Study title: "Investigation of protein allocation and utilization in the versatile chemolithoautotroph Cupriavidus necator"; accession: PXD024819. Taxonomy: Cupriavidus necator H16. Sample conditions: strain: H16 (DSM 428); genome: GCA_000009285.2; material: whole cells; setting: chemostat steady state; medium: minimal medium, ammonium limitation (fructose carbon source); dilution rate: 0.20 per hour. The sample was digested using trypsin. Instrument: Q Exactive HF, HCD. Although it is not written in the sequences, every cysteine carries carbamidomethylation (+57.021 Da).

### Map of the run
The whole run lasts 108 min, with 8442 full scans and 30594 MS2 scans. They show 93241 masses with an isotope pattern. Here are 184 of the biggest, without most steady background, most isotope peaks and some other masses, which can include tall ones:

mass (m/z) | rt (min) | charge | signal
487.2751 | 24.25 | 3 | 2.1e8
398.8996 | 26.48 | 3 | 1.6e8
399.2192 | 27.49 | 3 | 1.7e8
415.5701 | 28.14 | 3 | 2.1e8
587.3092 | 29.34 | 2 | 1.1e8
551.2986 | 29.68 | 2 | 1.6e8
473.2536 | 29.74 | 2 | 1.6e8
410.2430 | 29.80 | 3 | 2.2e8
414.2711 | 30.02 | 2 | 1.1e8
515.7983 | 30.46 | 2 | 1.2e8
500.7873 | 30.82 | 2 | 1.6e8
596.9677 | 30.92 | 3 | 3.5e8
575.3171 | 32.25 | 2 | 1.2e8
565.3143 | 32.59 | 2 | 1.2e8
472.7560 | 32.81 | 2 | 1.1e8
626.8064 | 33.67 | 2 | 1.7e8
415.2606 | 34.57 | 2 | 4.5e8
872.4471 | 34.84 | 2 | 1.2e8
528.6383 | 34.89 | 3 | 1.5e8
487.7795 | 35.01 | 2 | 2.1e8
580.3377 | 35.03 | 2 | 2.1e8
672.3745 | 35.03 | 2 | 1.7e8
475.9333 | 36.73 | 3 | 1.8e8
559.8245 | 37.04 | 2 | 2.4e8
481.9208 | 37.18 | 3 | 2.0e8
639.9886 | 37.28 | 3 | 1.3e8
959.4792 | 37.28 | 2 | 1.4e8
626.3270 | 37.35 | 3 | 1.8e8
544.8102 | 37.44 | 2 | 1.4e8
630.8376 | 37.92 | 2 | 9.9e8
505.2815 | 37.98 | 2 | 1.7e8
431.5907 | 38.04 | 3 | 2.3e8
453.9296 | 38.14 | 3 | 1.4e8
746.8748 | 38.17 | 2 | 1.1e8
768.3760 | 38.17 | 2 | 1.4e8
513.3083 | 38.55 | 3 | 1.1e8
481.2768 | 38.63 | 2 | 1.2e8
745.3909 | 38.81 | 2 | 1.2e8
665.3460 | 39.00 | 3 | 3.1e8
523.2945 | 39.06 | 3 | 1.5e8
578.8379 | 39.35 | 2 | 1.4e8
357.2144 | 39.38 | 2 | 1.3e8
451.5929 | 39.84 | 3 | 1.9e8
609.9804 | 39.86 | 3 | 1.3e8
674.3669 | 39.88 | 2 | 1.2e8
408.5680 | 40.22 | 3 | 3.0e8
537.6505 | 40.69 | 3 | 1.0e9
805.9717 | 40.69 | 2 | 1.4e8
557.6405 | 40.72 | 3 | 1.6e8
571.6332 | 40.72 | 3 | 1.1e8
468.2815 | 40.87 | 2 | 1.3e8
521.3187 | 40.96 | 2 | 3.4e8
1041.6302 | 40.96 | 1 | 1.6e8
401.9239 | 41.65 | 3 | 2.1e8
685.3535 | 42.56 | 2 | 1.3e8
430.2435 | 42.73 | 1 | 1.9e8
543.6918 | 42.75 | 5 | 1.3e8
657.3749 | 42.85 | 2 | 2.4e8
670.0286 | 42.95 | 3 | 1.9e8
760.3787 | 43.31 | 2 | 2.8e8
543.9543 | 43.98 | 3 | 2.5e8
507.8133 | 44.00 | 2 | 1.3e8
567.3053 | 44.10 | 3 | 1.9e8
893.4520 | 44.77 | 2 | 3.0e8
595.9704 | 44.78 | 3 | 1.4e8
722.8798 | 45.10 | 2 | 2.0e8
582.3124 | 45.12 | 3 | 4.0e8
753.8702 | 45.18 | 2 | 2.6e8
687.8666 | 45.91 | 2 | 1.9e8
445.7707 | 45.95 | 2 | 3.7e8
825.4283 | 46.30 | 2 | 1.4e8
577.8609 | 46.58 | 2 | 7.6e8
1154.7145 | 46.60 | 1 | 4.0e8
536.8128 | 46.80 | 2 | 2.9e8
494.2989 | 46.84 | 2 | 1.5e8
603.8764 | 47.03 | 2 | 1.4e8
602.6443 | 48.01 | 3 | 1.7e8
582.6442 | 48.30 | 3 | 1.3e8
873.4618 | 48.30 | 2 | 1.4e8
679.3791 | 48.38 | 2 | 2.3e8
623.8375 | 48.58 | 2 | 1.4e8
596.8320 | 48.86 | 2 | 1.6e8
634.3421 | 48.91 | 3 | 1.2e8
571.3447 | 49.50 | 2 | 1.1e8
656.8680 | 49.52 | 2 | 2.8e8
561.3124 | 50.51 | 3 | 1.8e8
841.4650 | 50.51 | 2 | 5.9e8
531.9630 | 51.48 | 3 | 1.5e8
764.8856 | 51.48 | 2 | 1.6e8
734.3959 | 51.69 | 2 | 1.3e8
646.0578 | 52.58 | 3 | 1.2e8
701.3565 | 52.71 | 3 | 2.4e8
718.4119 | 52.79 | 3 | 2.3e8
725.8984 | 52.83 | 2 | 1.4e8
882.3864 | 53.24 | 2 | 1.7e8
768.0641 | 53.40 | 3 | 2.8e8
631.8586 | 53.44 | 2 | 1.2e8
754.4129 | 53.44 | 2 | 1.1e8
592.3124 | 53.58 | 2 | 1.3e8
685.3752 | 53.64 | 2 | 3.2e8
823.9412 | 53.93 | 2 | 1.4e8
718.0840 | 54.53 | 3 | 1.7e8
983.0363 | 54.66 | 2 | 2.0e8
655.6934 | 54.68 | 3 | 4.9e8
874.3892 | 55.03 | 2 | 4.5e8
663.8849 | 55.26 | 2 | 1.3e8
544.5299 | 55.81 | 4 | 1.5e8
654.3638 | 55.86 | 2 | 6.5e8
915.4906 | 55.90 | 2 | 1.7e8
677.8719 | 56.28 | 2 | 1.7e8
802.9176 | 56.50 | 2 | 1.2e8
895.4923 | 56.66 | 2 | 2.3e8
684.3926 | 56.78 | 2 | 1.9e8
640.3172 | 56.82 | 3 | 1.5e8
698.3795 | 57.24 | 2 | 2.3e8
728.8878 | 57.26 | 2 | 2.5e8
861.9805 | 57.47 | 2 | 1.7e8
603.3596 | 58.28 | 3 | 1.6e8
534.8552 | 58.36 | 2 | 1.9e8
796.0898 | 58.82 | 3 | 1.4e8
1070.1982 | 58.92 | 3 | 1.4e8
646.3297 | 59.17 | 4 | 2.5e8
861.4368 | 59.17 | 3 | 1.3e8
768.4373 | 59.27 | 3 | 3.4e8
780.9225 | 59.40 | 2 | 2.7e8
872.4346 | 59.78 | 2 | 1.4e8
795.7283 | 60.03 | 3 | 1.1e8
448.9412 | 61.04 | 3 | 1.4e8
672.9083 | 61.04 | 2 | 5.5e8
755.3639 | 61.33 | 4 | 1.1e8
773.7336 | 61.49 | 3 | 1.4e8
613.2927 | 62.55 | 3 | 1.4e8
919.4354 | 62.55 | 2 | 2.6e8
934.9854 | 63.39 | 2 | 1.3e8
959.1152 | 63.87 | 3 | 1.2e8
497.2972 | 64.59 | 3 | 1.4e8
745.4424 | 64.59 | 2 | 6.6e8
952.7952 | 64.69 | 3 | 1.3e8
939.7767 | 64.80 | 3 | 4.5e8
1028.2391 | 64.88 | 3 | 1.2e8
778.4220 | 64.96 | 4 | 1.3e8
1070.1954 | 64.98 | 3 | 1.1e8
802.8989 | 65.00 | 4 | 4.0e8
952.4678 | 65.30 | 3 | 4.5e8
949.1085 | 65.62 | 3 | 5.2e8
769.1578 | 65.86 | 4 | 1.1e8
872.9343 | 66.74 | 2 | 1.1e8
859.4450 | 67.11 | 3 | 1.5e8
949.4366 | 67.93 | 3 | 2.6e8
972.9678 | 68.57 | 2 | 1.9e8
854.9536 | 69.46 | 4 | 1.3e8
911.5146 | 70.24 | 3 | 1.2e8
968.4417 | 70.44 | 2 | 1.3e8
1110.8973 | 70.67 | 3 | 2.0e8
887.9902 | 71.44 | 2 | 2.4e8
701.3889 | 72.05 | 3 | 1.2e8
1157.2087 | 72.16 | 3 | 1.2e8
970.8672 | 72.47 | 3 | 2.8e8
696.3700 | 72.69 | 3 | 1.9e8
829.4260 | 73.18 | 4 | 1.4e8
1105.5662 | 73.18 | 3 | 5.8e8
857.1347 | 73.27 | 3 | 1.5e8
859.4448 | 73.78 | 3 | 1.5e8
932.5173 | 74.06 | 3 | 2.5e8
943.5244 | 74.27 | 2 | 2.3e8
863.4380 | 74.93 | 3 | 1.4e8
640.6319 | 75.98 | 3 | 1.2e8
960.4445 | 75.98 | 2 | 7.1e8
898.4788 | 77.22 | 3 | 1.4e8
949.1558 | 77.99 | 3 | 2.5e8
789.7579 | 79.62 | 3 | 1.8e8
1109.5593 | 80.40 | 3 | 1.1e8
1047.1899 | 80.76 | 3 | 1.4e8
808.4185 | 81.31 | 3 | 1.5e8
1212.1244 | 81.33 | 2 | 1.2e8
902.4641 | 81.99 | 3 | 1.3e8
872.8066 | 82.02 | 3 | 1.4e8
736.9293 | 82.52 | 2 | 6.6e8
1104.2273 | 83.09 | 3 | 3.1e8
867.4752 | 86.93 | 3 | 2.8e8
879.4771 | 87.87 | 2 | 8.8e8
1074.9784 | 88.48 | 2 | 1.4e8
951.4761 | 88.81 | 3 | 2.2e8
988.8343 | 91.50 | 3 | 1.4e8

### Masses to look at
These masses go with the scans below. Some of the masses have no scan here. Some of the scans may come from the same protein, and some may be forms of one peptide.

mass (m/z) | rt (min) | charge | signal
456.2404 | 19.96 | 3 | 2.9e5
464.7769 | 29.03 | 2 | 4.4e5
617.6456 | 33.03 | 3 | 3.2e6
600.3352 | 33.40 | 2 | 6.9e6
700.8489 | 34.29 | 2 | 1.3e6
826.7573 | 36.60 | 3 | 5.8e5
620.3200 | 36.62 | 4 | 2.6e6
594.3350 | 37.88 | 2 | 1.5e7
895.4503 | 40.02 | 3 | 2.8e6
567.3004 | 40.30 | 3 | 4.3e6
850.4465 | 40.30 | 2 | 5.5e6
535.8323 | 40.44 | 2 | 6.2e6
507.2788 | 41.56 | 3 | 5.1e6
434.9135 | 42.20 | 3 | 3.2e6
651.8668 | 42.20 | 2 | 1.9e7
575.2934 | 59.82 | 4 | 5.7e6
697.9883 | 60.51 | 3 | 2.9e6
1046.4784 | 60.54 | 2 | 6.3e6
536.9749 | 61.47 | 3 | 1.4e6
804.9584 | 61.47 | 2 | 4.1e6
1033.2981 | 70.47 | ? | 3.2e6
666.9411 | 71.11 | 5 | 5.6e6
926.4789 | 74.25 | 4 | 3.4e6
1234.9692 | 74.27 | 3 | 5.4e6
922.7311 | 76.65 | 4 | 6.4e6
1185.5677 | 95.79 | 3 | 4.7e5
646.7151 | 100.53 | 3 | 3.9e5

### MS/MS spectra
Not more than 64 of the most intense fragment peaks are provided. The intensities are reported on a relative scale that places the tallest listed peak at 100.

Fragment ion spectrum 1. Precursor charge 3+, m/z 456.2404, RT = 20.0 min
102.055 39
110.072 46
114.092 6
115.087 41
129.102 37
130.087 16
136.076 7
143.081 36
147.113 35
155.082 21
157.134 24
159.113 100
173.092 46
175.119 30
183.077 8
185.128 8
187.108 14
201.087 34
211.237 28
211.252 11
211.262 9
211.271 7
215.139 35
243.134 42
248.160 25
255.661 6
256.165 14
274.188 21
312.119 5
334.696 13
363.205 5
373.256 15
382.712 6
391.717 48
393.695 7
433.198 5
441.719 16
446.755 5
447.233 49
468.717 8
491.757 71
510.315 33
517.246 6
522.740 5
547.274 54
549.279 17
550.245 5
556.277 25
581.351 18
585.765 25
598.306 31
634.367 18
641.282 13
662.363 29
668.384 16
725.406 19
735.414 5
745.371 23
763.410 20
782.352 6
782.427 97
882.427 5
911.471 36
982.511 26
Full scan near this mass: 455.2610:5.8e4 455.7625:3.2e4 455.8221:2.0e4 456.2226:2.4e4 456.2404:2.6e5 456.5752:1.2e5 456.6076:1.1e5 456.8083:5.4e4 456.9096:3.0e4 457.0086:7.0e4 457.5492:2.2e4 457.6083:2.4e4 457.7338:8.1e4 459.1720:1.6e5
Peak labels: 175.119 is y1; 274.188 is y2; 373.256 is y3; 510.315 is y4; 255.661 is y4(2+); 581.351 is y5; 668.384 is y6; 334.696 is y6(2+); 725.406 is y7; 363.205 is y7(2+); 782.427 is y8; 391.717 is y8(2+); 911.471 is y9; 982.511 is y10; 491.757 is y10(2+); 556.277 is y11(2+); 143.081 is b2; 256.165 is b3; 382.712 is y8-H2O(2+); 447.233 is y9-H2O(2+); 115.087 is a2; 157.134 is internal AI-CO; 173.092 is internal EA-CO; 183.077 is internal EA-H2O; 185.128 is internal AI; 201.087 is internal EA; 215.139 is internal IE-CO; 243.134 is internal IE; 102.055 is imm(E); 110.072 is imm(H)
Shortlist:
#1 AAIEAEGGSAHVVR: 99%

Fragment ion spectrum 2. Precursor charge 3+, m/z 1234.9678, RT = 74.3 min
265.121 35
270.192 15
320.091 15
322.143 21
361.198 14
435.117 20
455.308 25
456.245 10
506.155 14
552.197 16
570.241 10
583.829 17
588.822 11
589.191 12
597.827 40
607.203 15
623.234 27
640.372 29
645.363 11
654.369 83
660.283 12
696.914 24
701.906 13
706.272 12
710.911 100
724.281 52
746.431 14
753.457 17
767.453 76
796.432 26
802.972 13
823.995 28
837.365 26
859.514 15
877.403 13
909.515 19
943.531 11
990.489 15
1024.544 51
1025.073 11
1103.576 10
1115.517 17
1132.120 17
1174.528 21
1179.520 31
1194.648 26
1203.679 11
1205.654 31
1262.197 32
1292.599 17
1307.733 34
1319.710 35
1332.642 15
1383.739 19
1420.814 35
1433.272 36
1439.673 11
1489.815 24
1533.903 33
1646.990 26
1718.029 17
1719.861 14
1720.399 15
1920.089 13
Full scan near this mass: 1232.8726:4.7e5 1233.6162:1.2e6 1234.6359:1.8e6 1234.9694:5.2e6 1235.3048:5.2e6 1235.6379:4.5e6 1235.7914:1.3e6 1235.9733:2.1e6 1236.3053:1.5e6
Peak labels: 265.121 is y2; 322.143 is y3; 552.197 is y5; 623.234 is y6; 724.281 is y7; 837.365 is y8; 1179.520 is y12; 1292.599 is y13; 1439.673 is y14; 270.192 is b2; 455.308 is b4; 796.432 is b7; 909.515 is b8; 1024.544 is b9; 1194.648 is b11; 597.827 is b11(2+); 1307.733 is b12; 654.369 is b12(2+); 1420.814 is b13; 710.911 is b13(2+); 1533.903 is b14; 767.453 is b14(2+); 1646.990 is b15; 823.995 is b15(2+); 1718.029 is b16; 859.514 is b16(2+); 1920.089 is b18; 1132.120 is b21(2+); 1205.654 is b22(2+); 1262.197 is b23(2+); 1319.710 is b24(2+); 1383.739 is b26(2+); 1433.272 is b27(2+); 1489.815 is b28(2+); 660.283 is y7-CH4SO; 706.272 is y7-H2O; 1115.517 is y12-CH4SO; 588.822 is b11-H2O(2+); 645.363 is b12-H2O(2+); 701.906 is b13-H2O(2+); 320.091 is internal DGM(+15.99); 435.117 is internal DDGM(+15.99); 570.241 is internal PEDLD
Shortlist:
#1 RLGKPEDLDGLLLLLASDQSQFIN(+0.98)GAVITADDGM(+15.99)V via the M+1 peak: 90%

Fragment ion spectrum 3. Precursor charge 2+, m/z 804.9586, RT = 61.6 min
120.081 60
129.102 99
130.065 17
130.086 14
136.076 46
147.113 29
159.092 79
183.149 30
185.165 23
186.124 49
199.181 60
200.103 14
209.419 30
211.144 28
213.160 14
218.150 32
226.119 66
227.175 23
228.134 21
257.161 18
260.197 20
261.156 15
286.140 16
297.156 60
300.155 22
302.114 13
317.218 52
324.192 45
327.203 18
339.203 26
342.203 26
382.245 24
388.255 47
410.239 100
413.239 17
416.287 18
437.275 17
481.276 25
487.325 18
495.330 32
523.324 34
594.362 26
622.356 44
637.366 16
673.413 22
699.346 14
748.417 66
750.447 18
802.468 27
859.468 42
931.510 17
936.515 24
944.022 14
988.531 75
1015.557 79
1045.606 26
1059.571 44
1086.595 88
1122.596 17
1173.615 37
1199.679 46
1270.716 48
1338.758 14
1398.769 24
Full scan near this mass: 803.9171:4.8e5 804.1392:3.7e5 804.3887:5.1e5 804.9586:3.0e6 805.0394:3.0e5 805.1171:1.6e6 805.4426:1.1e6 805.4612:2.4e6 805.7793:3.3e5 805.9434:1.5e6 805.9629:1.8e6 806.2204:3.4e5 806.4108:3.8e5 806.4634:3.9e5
Peak labels: 260.197 is y2; 317.218 is y3; 388.255 is y4; 487.325 is y5; 859.468 is y8; 1015.557 is y10; 1086.595 is y11; 1199.679 is y12; 1270.716 is y13; 1398.769 is y14; 748.417 is y15(2+); 211.144 is b2; 339.203 is b3; 410.239 is b4; 523.324 is b5; 594.362 is b6; 750.447 is b8; 936.515 is b10; 1122.596 is b11; 183.149 is a2; 382.245 is a4; 495.330 is a5; 186.124 is internal GK; 200.103 is internal QA; 226.119 is internal PQ; 228.134 is internal AGV; 257.161 is internal AGK; 286.140 is internal VGE; 297.156 is internal PQA; 481.276 is internal PQALA; 159.092 is imm(W)
Shortlist:
#1 LPQALAGVGEWVAGKI: 99%
Probable co-eluting peptide: ILDAIGDLYVVGHPLIGAYVANK (3+), giving 147.113 is y1; 227.175 is b2; 261.156 is y2; 342.203 is b3; 413.239 is b4; 1045.606 is y10; 1338.758 is y13

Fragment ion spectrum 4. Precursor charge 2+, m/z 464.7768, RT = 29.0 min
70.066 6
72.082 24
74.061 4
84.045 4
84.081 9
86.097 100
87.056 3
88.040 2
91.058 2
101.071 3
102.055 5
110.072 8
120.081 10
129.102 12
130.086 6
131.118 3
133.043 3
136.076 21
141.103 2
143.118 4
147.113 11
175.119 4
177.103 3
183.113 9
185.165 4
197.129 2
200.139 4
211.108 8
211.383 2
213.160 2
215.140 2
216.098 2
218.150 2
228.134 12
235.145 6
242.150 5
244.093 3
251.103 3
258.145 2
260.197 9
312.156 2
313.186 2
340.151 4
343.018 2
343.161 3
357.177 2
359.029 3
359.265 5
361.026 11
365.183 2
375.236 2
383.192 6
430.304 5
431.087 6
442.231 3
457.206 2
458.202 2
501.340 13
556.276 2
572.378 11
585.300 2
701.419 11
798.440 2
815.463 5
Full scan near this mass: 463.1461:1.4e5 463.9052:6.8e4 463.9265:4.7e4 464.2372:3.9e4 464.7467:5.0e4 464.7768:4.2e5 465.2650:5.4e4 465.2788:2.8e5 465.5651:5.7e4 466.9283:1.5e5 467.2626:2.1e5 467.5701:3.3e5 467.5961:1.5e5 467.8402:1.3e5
Peak labels: 147.113 is y1; 260.197 is y2; 359.265 is y3; 430.304 is y4; 501.340 is y5; 572.378 is y6; 701.419 is y7; 815.463 is y8; 228.134 is b2; 357.177 is b3; 129.102 is y1-H2O; 130.086 is y1-NH3; 798.440 is y8-NH3; 211.108 is b2-NH3; 340.151 is b3-NH3; 200.139 is a2; 185.165 is internal VL-CO; 213.160 is internal VL; 216.098 is internal NE-CO; 242.150 is internal AAV; 244.093 is internal NE; 313.186 is internal AAAV; 343.161 is internal EAAA; 72.082 is imm(V); 84.045 is imm(E-H2O); 84.081 is imm(K-NH3); 86.097 is imm(L/I); 87.056 is imm(N); 102.055 is imm(E)
Shortlist:
#1 LNEAAAVLK: 99%

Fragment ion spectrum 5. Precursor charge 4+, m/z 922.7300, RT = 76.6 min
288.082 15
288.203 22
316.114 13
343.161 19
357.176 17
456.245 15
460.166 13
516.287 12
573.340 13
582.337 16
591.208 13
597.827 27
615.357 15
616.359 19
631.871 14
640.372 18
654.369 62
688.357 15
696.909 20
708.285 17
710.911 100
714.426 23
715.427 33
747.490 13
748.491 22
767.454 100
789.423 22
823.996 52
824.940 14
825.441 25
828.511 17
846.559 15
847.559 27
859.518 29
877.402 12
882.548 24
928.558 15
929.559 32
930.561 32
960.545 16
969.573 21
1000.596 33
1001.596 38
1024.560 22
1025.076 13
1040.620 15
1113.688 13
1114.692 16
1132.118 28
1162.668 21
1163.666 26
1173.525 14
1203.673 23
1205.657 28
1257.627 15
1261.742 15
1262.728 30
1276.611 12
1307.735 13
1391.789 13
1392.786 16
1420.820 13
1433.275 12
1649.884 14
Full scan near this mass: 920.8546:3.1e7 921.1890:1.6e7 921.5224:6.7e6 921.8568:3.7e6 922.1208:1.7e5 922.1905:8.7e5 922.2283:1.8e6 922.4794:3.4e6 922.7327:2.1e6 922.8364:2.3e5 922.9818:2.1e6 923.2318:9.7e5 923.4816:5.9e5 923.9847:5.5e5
Peak labels: 708.285 is y7; 1276.611 is y13; 597.827 is b11(2+); 1307.735 is b12; 654.369 is b12(2+); 1420.820 is b13; 710.911 is b13(2+); 767.454 is b14(2+); 823.996 is b15(2+); 859.518 is b16(2+); 573.340 is b16(3+); 960.545 is b18(2+); 1132.118 is b21(2+); 1205.657 is b22(2+); 1433.275 is b27(2+); 288.082 is internal DDG; 343.161 is internal N(+0.98)GAV; 357.176 is internal IN(+0.98)GA
Shortlist:
#1 RLGKPEDLDGLLLLLASDQSQFIN(+0.98)GAVITADDGMV via the M+2 peak: 90%

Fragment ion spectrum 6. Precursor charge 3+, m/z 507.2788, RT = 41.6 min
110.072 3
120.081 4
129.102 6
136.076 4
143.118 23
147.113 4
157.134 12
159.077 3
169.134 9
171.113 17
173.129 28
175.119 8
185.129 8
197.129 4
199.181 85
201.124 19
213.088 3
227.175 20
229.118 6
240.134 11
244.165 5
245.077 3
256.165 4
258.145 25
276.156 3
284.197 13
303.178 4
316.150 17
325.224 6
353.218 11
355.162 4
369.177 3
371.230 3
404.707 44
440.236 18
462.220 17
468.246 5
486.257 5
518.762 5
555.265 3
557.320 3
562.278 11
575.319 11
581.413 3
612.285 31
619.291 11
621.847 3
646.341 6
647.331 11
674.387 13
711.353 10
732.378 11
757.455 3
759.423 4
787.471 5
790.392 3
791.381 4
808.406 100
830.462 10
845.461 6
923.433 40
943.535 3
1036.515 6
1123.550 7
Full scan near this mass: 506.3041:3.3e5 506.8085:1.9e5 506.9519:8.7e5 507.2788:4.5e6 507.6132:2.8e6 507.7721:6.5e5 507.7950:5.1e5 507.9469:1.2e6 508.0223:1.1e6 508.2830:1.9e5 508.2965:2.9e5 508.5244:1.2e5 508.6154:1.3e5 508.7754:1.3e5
Peak labels: 175.119 is y1; 303.178 is y2; 440.236 is y3; 555.265 is y4; 612.285 is y5; 711.353 is y6; 808.406 is y7; 404.707 is y7(2+); 923.433 is y8; 462.220 is y8(2+); 1036.515 is y9; 518.762 is y9(2+); 1123.550 is y10; 562.278 is y10(2+); 647.331 is y12(2+); 227.175 is b2; 284.197 is b3; 790.392 is y7-H2O; 791.381 is y7-NH3; 199.181 is a2; 143.118 is internal IG-CO; 169.134 is internal PV-CO; 171.113 is internal IG; 173.129 is internal LS-CO; 197.129 is internal PV; 201.124 is internal LS; 213.088 is internal DP; 229.118 is internal ID; 240.134 is internal GLS-H2O; 258.145 is internal GLS; 316.150 is internal SID; 369.177 is internal DPVG; 371.230 is internal IGLS; 110.072 is imm(H)
Shortlist:
#1 IIGLSIDPVGDHQR: 99%

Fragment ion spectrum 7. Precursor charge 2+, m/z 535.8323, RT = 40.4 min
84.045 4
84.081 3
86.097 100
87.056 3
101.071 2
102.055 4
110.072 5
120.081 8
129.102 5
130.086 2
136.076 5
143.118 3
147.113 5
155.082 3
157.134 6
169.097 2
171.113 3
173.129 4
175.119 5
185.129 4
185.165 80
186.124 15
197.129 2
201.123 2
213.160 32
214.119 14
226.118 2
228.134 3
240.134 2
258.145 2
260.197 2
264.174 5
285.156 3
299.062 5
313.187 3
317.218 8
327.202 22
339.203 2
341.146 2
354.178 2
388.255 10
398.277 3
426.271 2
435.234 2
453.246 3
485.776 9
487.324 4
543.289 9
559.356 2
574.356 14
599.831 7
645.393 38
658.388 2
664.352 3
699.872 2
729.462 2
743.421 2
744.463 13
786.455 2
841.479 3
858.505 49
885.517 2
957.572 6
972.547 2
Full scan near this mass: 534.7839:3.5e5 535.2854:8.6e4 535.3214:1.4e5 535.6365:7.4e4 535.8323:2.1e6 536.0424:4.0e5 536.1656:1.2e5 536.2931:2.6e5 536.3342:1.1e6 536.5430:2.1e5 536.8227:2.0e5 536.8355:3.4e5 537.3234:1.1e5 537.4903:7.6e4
Peak labels: 147.113 is y1; 260.197 is y2; 317.218 is y3; 388.255 is y4; 487.324 is y5; 574.356 is y6; 645.393 is y7; 744.463 is y8; 858.505 is y9; 957.572 is y10; 213.160 is b2; 327.202 is b3; 426.271 is b4; 129.102 is y1-H2O; 130.086 is y1-NH3; 841.479 is y9-NH3; 185.165 is a2; 398.277 is a4; 143.118 is internal VA-CO; 171.113 is internal VA; 186.124 is internal VN-CO; 214.119 is internal VN; 228.134 is internal VAG; 240.134 is internal VAS-H2O; 258.145 is internal VAS; 285.156 is internal NVA; 313.187 is internal VNV; 84.081 is imm(K-NH3); 86.097 is imm(L/I); 87.056 is imm(N)
Shortlist:
#1 IVNVASVAGLK: 99%

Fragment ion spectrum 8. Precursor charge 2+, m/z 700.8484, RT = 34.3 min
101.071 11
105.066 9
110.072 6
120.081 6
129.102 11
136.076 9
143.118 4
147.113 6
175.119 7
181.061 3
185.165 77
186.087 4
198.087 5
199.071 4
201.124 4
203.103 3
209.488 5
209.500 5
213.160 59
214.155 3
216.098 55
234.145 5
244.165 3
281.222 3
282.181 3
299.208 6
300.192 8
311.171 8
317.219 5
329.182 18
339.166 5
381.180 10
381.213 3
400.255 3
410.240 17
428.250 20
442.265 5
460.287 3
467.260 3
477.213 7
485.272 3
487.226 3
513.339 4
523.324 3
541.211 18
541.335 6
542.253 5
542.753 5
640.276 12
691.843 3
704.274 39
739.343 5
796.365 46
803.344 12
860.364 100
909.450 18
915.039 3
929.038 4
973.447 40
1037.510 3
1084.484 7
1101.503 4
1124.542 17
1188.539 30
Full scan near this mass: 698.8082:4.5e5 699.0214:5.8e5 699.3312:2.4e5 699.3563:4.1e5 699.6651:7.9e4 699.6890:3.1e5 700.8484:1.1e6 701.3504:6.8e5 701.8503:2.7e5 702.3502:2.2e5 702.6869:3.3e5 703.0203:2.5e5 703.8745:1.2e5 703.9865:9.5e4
Peak labels: 147.113 is y1; 234.145 is y2; 381.180 is y3; 541.211 is y4; 704.274 is y5; 803.344 is y6; 860.364 is y7; 973.447 is y8; 487.226 is y8(2+); 1101.503 is y9; 1188.539 is y10; 213.160 is b2; 300.192 is b3; 428.250 is b4; 541.335 is b5; 129.102 is y1-H2O; 477.213 is y4-CH4SO; 640.276 is y5-CH4SO; 739.343 is y6-CH4SO; 796.365 is y7-CH4SO; 909.450 is y8-CH4SO; 1037.510 is y9-CH4SO; 1084.484 is y9-NH3; 542.253 is y9-H2O(2+); 1124.542 is y10-CH4SO; 282.181 is b3-H2O; 410.240 is b4-H2O; 523.324 is b5-H2O; 185.165 is a2; 400.255 is a4; 513.339 is a5; 691.843 is precursor-H2O(2+); 198.087 is internal SQ-H2O; 201.124 is internal LS; 216.098 is internal SQ; 311.171 is internal LSQ-H2O; 329.182 is internal LSQ; 442.265 is internal LSQI; 101.071 is imm(Q); 136.076 is imm(Y); 542.753 is y9-H2O(2+) isotope
Shortlist:
#1 VLSQIGVYCM(+15.99)SK: 99%

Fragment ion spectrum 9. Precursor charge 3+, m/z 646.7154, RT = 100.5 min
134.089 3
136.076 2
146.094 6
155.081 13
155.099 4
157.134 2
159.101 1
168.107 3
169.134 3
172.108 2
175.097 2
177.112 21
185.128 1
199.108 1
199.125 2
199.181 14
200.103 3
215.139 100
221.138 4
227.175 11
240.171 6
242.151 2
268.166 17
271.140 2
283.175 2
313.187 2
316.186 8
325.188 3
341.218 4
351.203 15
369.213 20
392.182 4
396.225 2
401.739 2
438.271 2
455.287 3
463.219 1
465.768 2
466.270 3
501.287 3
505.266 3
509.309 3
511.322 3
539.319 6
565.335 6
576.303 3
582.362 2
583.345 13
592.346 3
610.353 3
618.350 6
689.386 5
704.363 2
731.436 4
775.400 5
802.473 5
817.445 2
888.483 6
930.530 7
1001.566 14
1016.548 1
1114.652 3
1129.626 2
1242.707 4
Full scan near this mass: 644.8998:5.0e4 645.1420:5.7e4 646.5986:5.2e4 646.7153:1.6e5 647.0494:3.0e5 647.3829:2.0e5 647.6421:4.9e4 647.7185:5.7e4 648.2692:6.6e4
Peak labels: 215.139 is y2; 316.186 is y3; 583.345 is y6; 227.175 is b2; 455.287 is b4; 618.350 is b5; 731.436 is b6; 802.473 is b7; 930.530 is b8; 1001.566 is b9; 1114.652 is b10; 1242.707 is b12; 565.335 is y6-H2O; 199.181 is a2; 155.081 is internal PG; 157.134 is internal LA-CO; 172.108 is internal AQ-CO; 185.128 is internal LA; 199.108 is internal TP; 200.103 is internal AQ; 242.151 is internal IAG; 268.166 is internal GLP; 271.140 is internal AQA; 313.187 is internal LAQ; 325.188 is internal GLPG; 369.213 is internal PGLT; 392.182 is internal LDY; 463.219 is internal DYLA; 466.270 is internal PGLTP; 505.266 is internal LLDY; 136.076 is imm(Y)
Shortlist:
#1 LLLDYLAQAIAGLPGLTPV: 99%

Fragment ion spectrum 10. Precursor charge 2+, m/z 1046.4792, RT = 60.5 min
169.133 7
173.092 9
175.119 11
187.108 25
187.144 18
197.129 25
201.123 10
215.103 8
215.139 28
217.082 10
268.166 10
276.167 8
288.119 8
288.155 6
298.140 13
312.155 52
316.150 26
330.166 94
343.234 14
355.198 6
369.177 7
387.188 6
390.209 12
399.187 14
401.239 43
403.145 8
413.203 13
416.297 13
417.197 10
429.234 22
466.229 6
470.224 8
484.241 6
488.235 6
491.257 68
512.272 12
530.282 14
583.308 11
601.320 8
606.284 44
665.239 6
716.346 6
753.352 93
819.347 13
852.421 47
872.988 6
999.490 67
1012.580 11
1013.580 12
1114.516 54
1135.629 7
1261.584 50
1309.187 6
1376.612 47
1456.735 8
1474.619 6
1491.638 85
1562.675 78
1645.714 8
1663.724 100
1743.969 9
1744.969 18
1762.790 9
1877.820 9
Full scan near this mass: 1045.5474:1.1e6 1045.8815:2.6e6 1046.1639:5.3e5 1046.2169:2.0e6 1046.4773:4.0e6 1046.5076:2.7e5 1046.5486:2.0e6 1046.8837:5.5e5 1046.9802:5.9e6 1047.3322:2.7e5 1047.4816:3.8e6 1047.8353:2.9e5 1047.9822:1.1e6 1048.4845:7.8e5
Peak labels: 175.119 is y1; 276.167 is y2; 390.209 is y3; 491.257 is y4; 606.284 is y5; 753.352 is y6; 852.421 is y7; 999.490 is y8; 1114.516 is y9; 1261.584 is y10; 1376.612 is y11; 1491.638 is y12; 1562.675 is y13; 1663.724 is y14; 1762.790 is y15; 1877.820 is y16; 215.139 is b2; 330.166 is b3; 429.234 is b4; 530.282 is b5; 601.320 is b6; 716.346 is b7; 1474.619 is y12-NH3; 1645.714 is y14-H2O; 197.129 is b2-H2O; 312.155 is b3-H2O; 512.272 is b5-H2O; 583.308 is b6-H2O; 187.144 is a2; 401.239 is a4; 173.092 is internal TA; 187.108 is internal DV-CO; 201.123 is internal VT; 215.103 is internal DV; 217.082 is internal TD; 288.119 is internal TAD; 298.140 is internal TDV-H2O; 316.150 is internal TDV; 387.188 is internal DVTA; 403.145 is internal TADD; 417.197 is internal TDVT
Shortlist:
#1 LTDVTADDFDFVFDTNTR: 99%

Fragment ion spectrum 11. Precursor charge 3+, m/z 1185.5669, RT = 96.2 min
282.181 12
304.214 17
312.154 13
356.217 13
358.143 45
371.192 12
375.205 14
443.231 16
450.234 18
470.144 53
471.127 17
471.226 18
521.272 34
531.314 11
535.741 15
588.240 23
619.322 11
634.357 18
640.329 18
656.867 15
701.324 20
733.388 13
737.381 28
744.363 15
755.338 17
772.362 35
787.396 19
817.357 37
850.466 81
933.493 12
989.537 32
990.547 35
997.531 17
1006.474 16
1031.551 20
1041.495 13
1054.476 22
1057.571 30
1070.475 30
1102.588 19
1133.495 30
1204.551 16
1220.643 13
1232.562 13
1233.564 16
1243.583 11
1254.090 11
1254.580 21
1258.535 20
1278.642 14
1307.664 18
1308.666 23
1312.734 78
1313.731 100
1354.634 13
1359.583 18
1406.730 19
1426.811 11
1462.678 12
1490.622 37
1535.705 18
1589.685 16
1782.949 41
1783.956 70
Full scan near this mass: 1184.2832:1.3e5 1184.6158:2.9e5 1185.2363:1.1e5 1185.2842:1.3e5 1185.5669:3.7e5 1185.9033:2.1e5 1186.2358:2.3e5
Peak labels: -
Shortlist: no peptide assigned

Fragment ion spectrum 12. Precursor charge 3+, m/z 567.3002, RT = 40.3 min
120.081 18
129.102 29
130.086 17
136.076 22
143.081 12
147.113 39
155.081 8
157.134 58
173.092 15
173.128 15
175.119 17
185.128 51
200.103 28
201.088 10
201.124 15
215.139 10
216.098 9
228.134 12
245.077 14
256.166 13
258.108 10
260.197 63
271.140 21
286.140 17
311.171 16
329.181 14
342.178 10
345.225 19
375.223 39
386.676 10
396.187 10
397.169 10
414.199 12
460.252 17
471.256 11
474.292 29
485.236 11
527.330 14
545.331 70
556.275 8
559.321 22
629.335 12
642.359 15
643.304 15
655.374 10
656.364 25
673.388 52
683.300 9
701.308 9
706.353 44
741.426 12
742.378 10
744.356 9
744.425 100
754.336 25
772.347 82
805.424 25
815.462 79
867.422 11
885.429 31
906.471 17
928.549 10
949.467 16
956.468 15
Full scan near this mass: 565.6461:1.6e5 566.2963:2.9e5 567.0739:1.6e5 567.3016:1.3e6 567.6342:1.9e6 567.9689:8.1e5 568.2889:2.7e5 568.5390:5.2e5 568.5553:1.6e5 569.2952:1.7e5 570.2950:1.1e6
Peak labels: 147.113 is y1; 260.197 is y2; 375.223 is y3; 474.292 is y4; 545.331 is y5; 673.388 is y6; 744.425 is y7; 815.462 is y8; 928.549 is y9; 185.128 is b2; 256.166 is b3; 471.256 is b5; 643.304 is b7; 772.347 is b8; 885.429 is b9; 956.468 is b10; 129.102 is y1-H2O; 130.086 is y1-NH3; 655.374 is y6-H2O; 656.364 is y6-NH3; 754.336 is b8-H2O; 867.422 is b9-H2O; 157.134 is a2; 744.356 is a8; 143.081 is internal AA; 200.103 is internal AQ; 216.098 is internal SQ; 245.077 is internal DE; 271.140 is internal AAQ; 286.140 is internal AVD; 342.178 is internal AAQA; 414.199 is internal QAVD
Shortlist:
#1 LAASQGDELAAQAVDIK: 99%

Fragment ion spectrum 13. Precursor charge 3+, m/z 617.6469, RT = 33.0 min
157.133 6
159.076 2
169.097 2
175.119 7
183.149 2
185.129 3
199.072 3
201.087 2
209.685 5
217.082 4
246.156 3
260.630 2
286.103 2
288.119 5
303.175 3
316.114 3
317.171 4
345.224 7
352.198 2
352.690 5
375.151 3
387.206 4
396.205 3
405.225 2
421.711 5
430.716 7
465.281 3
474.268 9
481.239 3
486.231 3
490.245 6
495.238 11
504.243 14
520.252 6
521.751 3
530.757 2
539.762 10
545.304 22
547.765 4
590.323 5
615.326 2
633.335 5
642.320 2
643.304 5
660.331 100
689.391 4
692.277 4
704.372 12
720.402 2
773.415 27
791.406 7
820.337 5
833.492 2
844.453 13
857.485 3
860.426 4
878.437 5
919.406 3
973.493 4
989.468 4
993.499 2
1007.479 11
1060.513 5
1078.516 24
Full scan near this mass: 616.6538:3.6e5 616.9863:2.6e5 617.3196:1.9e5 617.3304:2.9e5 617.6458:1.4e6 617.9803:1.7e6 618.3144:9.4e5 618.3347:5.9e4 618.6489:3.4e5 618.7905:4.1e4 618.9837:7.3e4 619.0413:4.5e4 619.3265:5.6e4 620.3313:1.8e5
Peak labels: -
Shortlist: unidentified

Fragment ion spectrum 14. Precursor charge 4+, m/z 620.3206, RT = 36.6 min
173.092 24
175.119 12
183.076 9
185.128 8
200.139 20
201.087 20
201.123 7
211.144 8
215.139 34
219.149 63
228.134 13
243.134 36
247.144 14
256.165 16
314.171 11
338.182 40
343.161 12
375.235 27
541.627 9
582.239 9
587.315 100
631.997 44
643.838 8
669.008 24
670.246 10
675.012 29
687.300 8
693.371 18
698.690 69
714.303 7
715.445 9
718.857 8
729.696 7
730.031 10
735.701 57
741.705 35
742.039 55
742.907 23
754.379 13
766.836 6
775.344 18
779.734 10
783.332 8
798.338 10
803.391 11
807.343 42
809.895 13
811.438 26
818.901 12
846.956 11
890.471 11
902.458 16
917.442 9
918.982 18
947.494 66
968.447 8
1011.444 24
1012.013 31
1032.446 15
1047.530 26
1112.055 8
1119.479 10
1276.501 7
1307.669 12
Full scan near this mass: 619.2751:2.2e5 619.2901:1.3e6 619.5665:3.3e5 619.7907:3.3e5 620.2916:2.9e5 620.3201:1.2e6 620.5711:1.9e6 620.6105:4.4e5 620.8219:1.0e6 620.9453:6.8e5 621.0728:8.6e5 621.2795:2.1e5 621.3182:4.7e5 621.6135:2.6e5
Compared with scan 1, the neutral mass is about 1111.55 Da heavier. Shared peaks include that scan's b3 and y1. Shifted by that mass, divided by the ion's charge: scan 1's y4(2+) to 811.438 (y14(2+) here), y6(2+) to 890.471 (y16(2+) here), y7(2+) to 918.982 (y17(2+) here), y8(2+) to 947.494 (y18(2+) here), y10(2+) to 1047.530 (y20(2+) here).
Peak labels: 175.119 is y1; 375.235 is y3; 587.315 is y5; 803.391 is y7; 902.458 is y8; 643.838 is y11(2+); 693.371 is y12(2+); 742.907 is y13(2+); 811.438 is y14(2+); 846.956 is y15(2+); 890.471 is y16(2+); 918.982 is y17(2+); 947.494 is y18(2+); 631.997 is y18(3+); 1012.013 is y19(2+); 675.012 is y19(3+); 1047.530 is y20(2+); 698.690 is y20(3+); 1112.055 is y21(2+); 741.705 is y21(3+); 256.165 is b3; 343.161 is y6-NH3(2+); 173.092 is internal EA-CO; 183.076 is internal EA-H2O; 185.128 is internal AI; 201.087 is internal EA; 201.123 is internal VT; 215.139 is internal IE-CO; 243.134 is internal IE; 314.171 is internal AIE; 742.039 is y21(3+) isotope
Shortlist:
#1 AAIEAEGGSAHVVRLDVTDPDSIR: 99%

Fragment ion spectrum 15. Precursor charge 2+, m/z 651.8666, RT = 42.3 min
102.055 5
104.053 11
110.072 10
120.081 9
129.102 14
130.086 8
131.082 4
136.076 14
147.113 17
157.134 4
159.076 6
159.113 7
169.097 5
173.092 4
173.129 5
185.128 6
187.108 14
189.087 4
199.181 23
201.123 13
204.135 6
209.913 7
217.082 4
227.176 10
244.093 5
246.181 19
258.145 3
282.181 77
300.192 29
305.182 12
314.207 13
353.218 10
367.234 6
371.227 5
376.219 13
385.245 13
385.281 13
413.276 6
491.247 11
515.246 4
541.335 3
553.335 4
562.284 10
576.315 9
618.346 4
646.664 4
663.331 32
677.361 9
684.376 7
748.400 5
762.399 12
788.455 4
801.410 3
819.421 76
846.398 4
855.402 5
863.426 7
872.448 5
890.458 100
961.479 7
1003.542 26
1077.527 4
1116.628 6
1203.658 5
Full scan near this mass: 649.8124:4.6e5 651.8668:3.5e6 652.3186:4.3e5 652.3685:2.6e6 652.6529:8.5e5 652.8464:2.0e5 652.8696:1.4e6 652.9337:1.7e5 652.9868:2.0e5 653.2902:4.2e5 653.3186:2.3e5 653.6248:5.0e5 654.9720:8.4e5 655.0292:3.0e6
Peak labels: 147.113 is y1; 204.135 is y2; 305.182 is y3; 376.219 is y4; 491.247 is y5; 562.284 is y6; 663.331 is y7; 762.399 is y8; 819.421 is y9; 890.458 is y10; 1003.542 is y11; 1116.628 is y12; 1203.658 is y13; 187.108 is b2; 300.192 is b3; 413.276 is b4; 541.335 is b6; 129.102 is y1-H2O; 130.086 is y1-NH3; 801.410 is y9-H2O; 872.448 is y10-H2O; 169.097 is b2-H2O; 282.181 is b3-H2O; 159.113 is a2; 385.281 is a4; 131.082 is internal TG-CO; 157.134 is internal IA-CO; 159.076 is internal TG; 173.092 is internal TA; 173.129 is internal SL-CO; 185.128 is internal IA; 199.181 is internal LI-CO; 201.123 is internal SL; 227.176 is internal LI; 258.145 is internal GVT; 314.207 is internal SLI; 385.245 is internal SLIA
Shortlist:
#1 VSLIAGVTADATGK: 99%

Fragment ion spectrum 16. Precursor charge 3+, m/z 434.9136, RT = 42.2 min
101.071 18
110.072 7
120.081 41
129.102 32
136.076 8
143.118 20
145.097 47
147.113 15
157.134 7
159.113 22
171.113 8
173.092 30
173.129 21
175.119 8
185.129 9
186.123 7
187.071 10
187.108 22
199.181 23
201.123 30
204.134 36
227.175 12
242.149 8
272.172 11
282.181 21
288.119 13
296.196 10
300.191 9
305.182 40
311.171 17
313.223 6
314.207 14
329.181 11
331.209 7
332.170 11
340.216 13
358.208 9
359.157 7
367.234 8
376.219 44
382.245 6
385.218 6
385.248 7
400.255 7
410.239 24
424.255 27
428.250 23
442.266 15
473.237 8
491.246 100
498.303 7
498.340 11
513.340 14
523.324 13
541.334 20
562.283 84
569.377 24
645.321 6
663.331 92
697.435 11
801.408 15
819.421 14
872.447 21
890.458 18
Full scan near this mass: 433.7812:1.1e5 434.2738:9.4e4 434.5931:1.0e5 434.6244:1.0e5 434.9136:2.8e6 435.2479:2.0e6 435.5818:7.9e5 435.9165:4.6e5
Same neutral mass as scan 15, at another charge and at about the same time. Shared peaks include that scan's y2, y3, y4, y5, y6, y7, y9 and y10.
Peak labels: 147.113 is y1; 204.134 is y2; 305.182 is y3; 376.219 is y4; 491.246 is y5; 562.283 is y6; 663.331 is y7; 332.170 is y7(2+); 819.421 is y9; 890.458 is y10; 187.108 is b2; 300.191 is b3; 541.334 is b6; 129.102 is y1-H2O; 186.123 is y2-H2O; 358.208 is y4-H2O; 473.237 is y5-H2O; 645.321 is y7-H2O; 801.408 is y9-H2O; 872.447 is y10-H2O; 282.181 is b3-H2O; 523.324 is b6-H2O; 159.113 is a2; 513.340 is a6; 145.097 is internal TA-CO; 157.134 is internal IA-CO; 173.092 is internal TA; 173.129 is internal SL-CO; 185.129 is internal IA; 187.071 is internal AD; 199.181 is internal LI-CO; 201.123 is internal SL; 227.175 is internal LI; 242.149 is internal IAG; 288.119 is internal TAD; 296.196 is internal SLI-H2O; 314.207 is internal SLI; 329.181 is internal AGVT; 359.157 is internal TADA
Shortlist:
#1 VSLIAGVTADATGK: 99%

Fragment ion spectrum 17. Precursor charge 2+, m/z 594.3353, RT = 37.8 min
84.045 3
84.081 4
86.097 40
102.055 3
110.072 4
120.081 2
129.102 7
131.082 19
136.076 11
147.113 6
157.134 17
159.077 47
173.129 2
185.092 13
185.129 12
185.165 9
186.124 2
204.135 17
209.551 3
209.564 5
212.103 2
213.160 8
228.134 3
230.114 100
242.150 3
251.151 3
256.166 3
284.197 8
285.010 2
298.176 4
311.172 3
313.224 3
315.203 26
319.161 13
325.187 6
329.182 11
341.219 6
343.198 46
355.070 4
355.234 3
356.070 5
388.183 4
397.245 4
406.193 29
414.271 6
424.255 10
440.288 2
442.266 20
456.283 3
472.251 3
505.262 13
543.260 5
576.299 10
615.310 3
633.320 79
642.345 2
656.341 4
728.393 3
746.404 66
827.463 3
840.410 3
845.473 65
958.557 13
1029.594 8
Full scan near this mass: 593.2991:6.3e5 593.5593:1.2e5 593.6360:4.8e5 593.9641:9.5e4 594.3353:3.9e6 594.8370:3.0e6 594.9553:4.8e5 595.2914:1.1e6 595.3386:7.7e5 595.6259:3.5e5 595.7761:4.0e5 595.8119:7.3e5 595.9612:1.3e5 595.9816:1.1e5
Peak labels: 147.113 is y1; 204.135 is y2; 319.161 is y3; 406.193 is y4; 505.262 is y5; 576.299 is y6; 633.320 is y7; 746.404 is y8; 845.473 is y9; 958.557 is y10; 1029.594 is y11; 159.077 is b2; 230.114 is b3; 343.198 is b4; 442.266 is b5; 129.102 is y1-H2O; 186.124 is y2-H2O; 388.183 is y4-H2O; 615.310 is y7-H2O; 728.393 is y8-H2O; 827.463 is y9-H2O; 212.103 is b3-H2O; 325.187 is b4-H2O; 424.255 is b5-H2O; 131.082 is a2; 315.203 is a4; 414.271 is a5; 157.134 is internal AI-CO; 185.129 is internal AI; 185.165 is internal IV-CO; 213.160 is internal IV; 228.134 is internal GAV; 242.150 is internal LGA; 256.166 is internal AAI; 284.197 is internal AIV; 341.219 is internal VLGA; 355.234 is internal AAIV; 84.081 is imm(K-NH3); 86.097 is imm(L/I)
Shortlist:
#1 SAAIVLGAVSDGK: 99%

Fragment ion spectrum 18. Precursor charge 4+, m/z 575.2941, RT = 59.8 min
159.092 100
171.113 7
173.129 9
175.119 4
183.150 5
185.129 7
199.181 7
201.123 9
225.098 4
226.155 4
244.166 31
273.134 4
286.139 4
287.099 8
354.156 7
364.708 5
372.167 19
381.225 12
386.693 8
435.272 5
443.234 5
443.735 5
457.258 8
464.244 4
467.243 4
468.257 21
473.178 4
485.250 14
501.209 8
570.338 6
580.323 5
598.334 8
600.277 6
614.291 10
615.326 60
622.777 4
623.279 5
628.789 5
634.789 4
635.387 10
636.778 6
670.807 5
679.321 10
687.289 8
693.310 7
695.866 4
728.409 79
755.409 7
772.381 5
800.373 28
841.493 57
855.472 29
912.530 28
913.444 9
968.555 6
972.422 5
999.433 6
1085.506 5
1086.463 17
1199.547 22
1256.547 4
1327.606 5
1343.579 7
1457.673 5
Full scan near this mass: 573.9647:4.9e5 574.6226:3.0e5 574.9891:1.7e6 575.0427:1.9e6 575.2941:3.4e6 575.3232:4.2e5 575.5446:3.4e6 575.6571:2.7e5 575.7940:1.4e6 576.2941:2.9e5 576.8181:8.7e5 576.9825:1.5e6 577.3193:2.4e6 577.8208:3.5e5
Peak labels: 244.166 is y2; 381.225 is y3; 468.257 is y4; 615.326 is y5; 728.409 is y6; 364.708 is y6(2+); 841.493 is y7; 912.530 is y8; 443.234 is y11(3+); 201.123 is b2; 485.250 is b4; 614.291 is b5; 800.373 is b6; 1085.506 is b9; 1199.547 is b10; 600.277 is b10(2+); 226.155 is y2-H2O; 467.243 is b4-H2O; 173.129 is a2; 457.258 is a4; 772.381 is a6; 171.113 is internal IG; 185.129 is internal AI; 225.098 is internal SH; 286.139 is internal IGD; 287.099 is internal GDN; 354.156 is internal SFH-H2O; 372.167 is internal SFH; 473.178 is internal GDNW; 501.209 is internal SFHE; 159.092 is imm(W)
Shortlist:
#1 ISFHEWIGDNWAILFSHPK via the M+1 peak: 99%

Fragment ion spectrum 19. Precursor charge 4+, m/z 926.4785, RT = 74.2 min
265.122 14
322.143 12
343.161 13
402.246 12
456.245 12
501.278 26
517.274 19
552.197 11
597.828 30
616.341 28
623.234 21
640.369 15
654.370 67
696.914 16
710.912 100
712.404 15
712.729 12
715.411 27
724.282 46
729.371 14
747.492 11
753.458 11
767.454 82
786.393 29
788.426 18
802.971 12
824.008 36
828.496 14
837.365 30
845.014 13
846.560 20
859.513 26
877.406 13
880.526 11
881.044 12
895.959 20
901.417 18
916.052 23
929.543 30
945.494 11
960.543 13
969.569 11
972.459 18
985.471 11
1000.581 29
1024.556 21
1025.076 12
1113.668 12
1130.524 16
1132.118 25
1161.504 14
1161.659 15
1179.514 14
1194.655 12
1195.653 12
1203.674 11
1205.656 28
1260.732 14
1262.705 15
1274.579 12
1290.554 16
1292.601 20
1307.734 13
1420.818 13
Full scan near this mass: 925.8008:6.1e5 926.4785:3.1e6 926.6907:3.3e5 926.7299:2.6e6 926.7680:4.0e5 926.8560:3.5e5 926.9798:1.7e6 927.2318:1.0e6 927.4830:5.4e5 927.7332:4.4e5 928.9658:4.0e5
Peak labels: 265.122 is y2; 322.143 is y3; 552.197 is y5; 623.234 is y6; 724.282 is y7; 837.365 is y8; 1179.514 is y12; 1292.601 is y13; 1194.655 is b11; 597.828 is b11(2+); 1307.734 is b12; 654.370 is b12(2+); 1420.818 is b13; 710.912 is b13(2+); 767.454 is b14(2+); 859.513 is b16(2+); 960.543 is b18(2+); 1132.118 is b21(2+); 1205.656 is b22(2+); 1161.504 is y12-H2O; 343.161 is internal N(+0.98)GAV; 1195.653 is b11 isotope
Shortlist:
#1 RLGKPEDLDGLLLLLASDQSQFIN(+0.98)GAVITADDGM(+15.99)V via the M+1 peak: 90%

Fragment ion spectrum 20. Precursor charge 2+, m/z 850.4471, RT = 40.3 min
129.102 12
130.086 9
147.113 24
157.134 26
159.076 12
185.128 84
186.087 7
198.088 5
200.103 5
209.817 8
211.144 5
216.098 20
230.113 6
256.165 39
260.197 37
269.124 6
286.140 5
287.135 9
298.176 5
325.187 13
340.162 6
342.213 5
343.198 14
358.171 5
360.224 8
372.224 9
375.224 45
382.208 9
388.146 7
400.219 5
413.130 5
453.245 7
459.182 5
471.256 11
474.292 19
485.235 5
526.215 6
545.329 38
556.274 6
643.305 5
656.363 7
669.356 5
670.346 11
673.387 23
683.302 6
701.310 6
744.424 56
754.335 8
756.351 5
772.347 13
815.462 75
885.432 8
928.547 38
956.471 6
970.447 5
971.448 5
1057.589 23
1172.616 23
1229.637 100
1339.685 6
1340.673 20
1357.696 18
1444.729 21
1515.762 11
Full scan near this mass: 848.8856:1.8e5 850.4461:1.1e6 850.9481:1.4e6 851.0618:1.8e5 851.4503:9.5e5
Same neutral mass as scan 12, in a different charge state and at about the same time. Shared peaks include scan 12's y2, y3, y4, y5, y6, y7, y8 and y9.
Peak labels: 147.113 is y1; 260.197 is y2; 375.224 is y3; 474.292 is y4; 545.329 is y5; 673.387 is y6; 744.424 is y7; 815.462 is y8; 928.547 is y9; 1057.589 is y10; 1172.616 is y11; 1229.637 is y12; 1357.696 is y13; 1444.729 is y14; 1515.762 is y15; 185.128 is b2; 256.165 is b3; 343.198 is b4; 471.256 is b5; 643.305 is b7; 772.347 is b8; 885.432 is b9; 956.471 is b10; 129.102 is y1-H2O; 130.086 is y1-NH3; 656.363 is y6-NH3; 1339.685 is y13-H2O; 1340.673 is y13-NH3; 670.346 is y13-H2O(2+); 325.187 is b4-H2O; 453.245 is b5-H2O; 754.335 is b8-H2O; 157.134 is a2; 159.076 is internal AS; 186.087 is internal QG; 198.088 is internal SQ-H2O; 200.103 is internal AQ; 216.098 is internal SQ; 230.113 is internal AAS; 269.124 is internal ASQ-H2O; 286.140 is internal AVD; 287.135 is internal ASQ; 358.171 is internal AASQ; 388.146 is internal SQGD
Shortlist:
#1 LAASQGDELAAQAVDIK: 99%

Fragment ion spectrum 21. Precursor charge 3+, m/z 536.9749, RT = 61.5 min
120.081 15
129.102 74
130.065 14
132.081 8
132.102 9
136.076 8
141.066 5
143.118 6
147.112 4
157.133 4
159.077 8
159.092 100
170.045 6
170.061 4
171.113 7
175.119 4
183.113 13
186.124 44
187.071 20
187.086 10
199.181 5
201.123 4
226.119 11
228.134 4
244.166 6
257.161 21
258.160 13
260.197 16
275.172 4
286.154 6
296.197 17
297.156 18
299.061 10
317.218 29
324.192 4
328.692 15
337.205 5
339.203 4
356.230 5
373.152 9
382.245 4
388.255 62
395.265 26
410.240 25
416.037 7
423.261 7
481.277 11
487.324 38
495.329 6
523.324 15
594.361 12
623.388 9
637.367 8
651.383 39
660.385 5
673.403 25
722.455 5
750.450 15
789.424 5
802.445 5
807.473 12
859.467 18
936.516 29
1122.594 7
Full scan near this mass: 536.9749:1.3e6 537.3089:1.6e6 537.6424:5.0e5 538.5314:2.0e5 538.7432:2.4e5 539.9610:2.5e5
The same neutral mass as scan 3, at another charge and at about the same time. Shared peaks include that scan's b8, b10, b11, y2, y3, y4, y5 and y8.
Peak labels: 132.102 is y1; 260.197 is y2; 317.218 is y3; 388.255 is y4; 487.324 is y5; 244.166 is y5(2+); 673.403 is y6; 337.205 is y6(2+); 802.445 is y7; 859.467 is y8; 339.203 is b3; 410.240 is b4; 523.324 is b5; 594.361 is b6; 651.383 is b7; 750.450 is b8; 807.473 is b9; 936.516 is b10; 1122.594 is b11; 328.692 is y6-NH3(2+); 382.245 is a4; 495.329 is a5; 623.388 is a7; 722.455 is a8; 143.118 is internal VA-CO; 159.077 is internal GE-CO; 171.113 is internal VA; 186.124 is internal GK; 187.071 is internal GE; 226.119 is internal PQ; 228.134 is internal AGV; 257.161 is internal AGK; 258.160 is internal WV-CO; 286.154 is internal WV; 297.156 is internal PQA; 356.230 is internal VAGK; 373.152 is internal GEW; 481.277 is internal PQALA; 159.092 is imm(W)
Shortlist:
#1 LPQALAGVGEWVAGKI: 99%

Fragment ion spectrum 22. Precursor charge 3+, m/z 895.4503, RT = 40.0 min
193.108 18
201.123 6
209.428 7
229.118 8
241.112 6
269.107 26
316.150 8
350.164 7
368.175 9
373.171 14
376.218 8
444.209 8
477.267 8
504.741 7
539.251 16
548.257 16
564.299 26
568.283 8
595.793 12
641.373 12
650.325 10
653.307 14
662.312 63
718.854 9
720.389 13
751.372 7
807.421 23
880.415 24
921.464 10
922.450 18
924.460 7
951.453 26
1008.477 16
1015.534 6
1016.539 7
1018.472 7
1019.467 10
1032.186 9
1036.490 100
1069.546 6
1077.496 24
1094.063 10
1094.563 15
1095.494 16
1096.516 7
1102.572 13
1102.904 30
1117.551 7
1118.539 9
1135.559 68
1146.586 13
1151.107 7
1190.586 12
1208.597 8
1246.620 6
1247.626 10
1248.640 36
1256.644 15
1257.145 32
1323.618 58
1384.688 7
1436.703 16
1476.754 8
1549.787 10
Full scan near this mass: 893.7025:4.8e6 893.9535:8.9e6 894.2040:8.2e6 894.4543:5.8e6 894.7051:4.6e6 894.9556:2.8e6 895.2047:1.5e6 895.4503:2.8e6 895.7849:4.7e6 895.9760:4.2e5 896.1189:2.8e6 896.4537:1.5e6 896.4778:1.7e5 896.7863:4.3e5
Peak labels: 376.218 is y3; 477.267 is y4; 564.299 is y5; 720.389 is y7; 807.421 is y8; 922.450 is y9; 1036.490 is y10; 1135.559 is y11; 568.283 is y11(2+); 1248.640 is y12; 1476.754 is y14; 650.325 is b7; 751.372 is b8; 880.415 is b9; 951.453 is b10; 1008.477 is b11; 504.741 is b11(2+); 548.257 is b12(2+); 1208.597 is b13; 1323.618 is b14; 662.312 is b14(2+); 1436.703 is b15; 718.854 is b15(2+); 1549.787 is b16; 1018.472 is y10-H2O; 1019.467 is y10-NH3; 1117.551 is y11-H2O; 1118.539 is y11-NH3; 1077.496 is b12-H2O; 539.251 is b12-H2O(2+); 1190.586 is b13-H2O; 595.793 is b13-H2O(2+); 653.307 is b14-H2O(2+); 201.123 is internal SI; 229.118 is internal ID; 316.150 is internal SID; 373.171 is internal GSID
Shortlist:
#1 AAVAHAETEAGSIDILVNN(+0.98)SGVSTTQK: 75%
#2 AAVAHAETEAGSIDILVN(+0.98)NSGVSTTQK: 25%
The fragments leave the site open.

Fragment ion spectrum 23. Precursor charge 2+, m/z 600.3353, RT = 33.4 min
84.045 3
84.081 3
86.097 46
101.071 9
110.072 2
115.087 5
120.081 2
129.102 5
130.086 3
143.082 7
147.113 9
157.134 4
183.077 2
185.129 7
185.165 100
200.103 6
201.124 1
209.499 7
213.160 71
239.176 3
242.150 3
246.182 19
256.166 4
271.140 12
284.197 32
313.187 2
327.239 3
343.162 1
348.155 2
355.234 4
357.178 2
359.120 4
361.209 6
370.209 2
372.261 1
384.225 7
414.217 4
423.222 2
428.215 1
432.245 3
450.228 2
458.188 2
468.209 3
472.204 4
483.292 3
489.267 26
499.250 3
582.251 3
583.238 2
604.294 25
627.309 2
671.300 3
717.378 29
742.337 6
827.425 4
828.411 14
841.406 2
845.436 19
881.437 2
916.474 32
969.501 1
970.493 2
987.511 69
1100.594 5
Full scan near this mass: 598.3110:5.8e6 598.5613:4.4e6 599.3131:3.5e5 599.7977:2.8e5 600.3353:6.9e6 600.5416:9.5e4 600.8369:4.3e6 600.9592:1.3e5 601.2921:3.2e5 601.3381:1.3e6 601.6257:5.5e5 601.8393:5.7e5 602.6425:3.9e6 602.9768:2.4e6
Peak labels: 147.113 is y1; 246.182 is y2; 361.209 is y3; 432.245 is y4; 489.267 is y5; 604.294 is y6; 717.378 is y7; 845.436 is y8; 423.222 is y8(2+); 916.474 is y9; 987.511 is y10; 1100.594 is y11; 213.160 is b2; 284.197 is b3; 355.234 is b4; 483.292 is b5; 129.102 is y1-H2O; 130.086 is y1-NH3; 827.425 is y8-H2O; 828.411 is y8-NH3; 414.217 is y8-H2O(2+); 450.228 is y9-NH3(2+); 969.501 is y10-H2O; 970.493 is y10-NH3; 185.165 is a2; 327.239 is a4; 115.087 is internal AA-CO; 143.082 is internal AA; 157.134 is internal LA-CO; 185.129 is internal LA; 200.103 is internal AQ; 242.150 is internal QL; 256.166 is internal LAA; 271.140 is internal AAQ; 313.187 is internal AQL; 343.162 is internal GADV; 357.178 is internal QLD; 359.120 is internal DGAD; 384.225 is internal LAAQ; 428.215 is internal AQLD; 84.045 is imm(Q-NH3); 84.081 is imm(K-NH3); 86.097 is imm(L/I); 101.071 is imm(Q)
Shortlist:
#1 VLAAQLDGADVK: 99%

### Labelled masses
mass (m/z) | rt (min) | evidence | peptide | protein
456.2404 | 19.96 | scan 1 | AAIEAEGGSAHVVR | SDR family oxidoreductase (Q0KC06)
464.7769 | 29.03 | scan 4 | LNEAAAVLK | alaS
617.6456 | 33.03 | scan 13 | not assigned | -
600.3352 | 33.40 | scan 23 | VLAAQLDGADVK | alaS
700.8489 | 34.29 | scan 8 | VLSQIGVYCM(+15.99)SK | SDR family oxidoreductase (Q0KC06)
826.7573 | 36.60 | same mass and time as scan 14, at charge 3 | AAIEAEGGSAHVVRLDVTDPDSIR | SDR family oxidoreductase (Q0KC06)
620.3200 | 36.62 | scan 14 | AAIEAEGGSAHVVRLDVTDPDSIR | SDR family oxidoreductase (Q0KC06)
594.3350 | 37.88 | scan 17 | SAAIVLGAVSDGK | alaS
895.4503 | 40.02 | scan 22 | AAVAHAETEAGSIDILVNN(+0.98)SGVSTTQK (site uncertain) | SDR family oxidoreductase (Q0KC06)
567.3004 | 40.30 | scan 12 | LAASQGDELAAQAVDIK | alaS
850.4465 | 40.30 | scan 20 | LAASQGDELAAQAVDIK | alaS
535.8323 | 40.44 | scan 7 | IVNVASVAGLK | SDR family oxidoreductase (Q0KC06)
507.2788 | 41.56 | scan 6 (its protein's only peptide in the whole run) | IIGLSIDPVGDHQR | Peroxiredoxin (Q0JZ03) (rests on one peptide)
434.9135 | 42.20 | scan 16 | VSLIAGVTADATGK | alaS
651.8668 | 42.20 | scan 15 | VSLIAGVTADATGK | alaS
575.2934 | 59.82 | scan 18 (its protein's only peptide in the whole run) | ISFHEWIGDNWAILFSHPK via the M+1 peak | Peroxiredoxin (Q0JZ03) (rests on one peptide)
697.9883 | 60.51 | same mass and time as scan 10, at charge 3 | LTDVTADDFDFVFDTNTR | SDR family oxidoreductase (Q0KC06)
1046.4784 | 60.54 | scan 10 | LTDVTADDFDFVFDTNTR | SDR family oxidoreductase (Q0KC06)
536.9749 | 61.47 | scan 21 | LPQALAGVGEWVAGKI | alaS
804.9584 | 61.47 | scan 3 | LPQALAGVGEWVAGKI | alaS
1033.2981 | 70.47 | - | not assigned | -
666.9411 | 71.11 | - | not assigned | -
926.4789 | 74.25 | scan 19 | RLGKPEDLDGLLLLLASDQSQFIN(+0.98)GAVITADDGM(+15.99)V via the M+1 peak | SDR family oxidoreductase (Q0KC06)
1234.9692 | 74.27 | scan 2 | RLGKPEDLDGLLLLLASDQSQFIN(+0.98)GAVITADDGM(+15.99)V via the M+1 peak | SDR family oxidoreductase (Q0KC06)
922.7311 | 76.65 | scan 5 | RLGKPEDLDGLLLLLASDQSQFIN(+0.98)GAVITADDGMV via the M+2 peak | SDR family oxidoreductase (Q0KC06)
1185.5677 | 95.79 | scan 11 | not assigned | -
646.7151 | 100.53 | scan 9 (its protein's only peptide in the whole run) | LLLDYLAQAIAGLPGLTPV | LysR family transcriptional regulator (Q0JY80) (rests on one peptide)

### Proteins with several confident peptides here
- Scans 1, 2, 5, 7, 8, 10, 14, 19 and 22: 7 peptides of SDR family oxidoreductase (H16_A1325, Q0KC06). These scans cover residues 51-119, 151-173 and 227-261 of its 261 residues.
- Scans 3, 4, 12, 15, 16, 17, 20, 21 and 23: 6 peptides of Alanine--tRNA ligase (alaS, Q0K823). These scans cover residues 713-721, 752-768, 772-783, 798-824 and 859-874 of its 874 residues.
- Scans 6 and 18: 2 peptides of Peroxiredoxin (H16_B2239, Q0JZ03). These scans cover residues 21-39 and 66-79 of its 218 residues.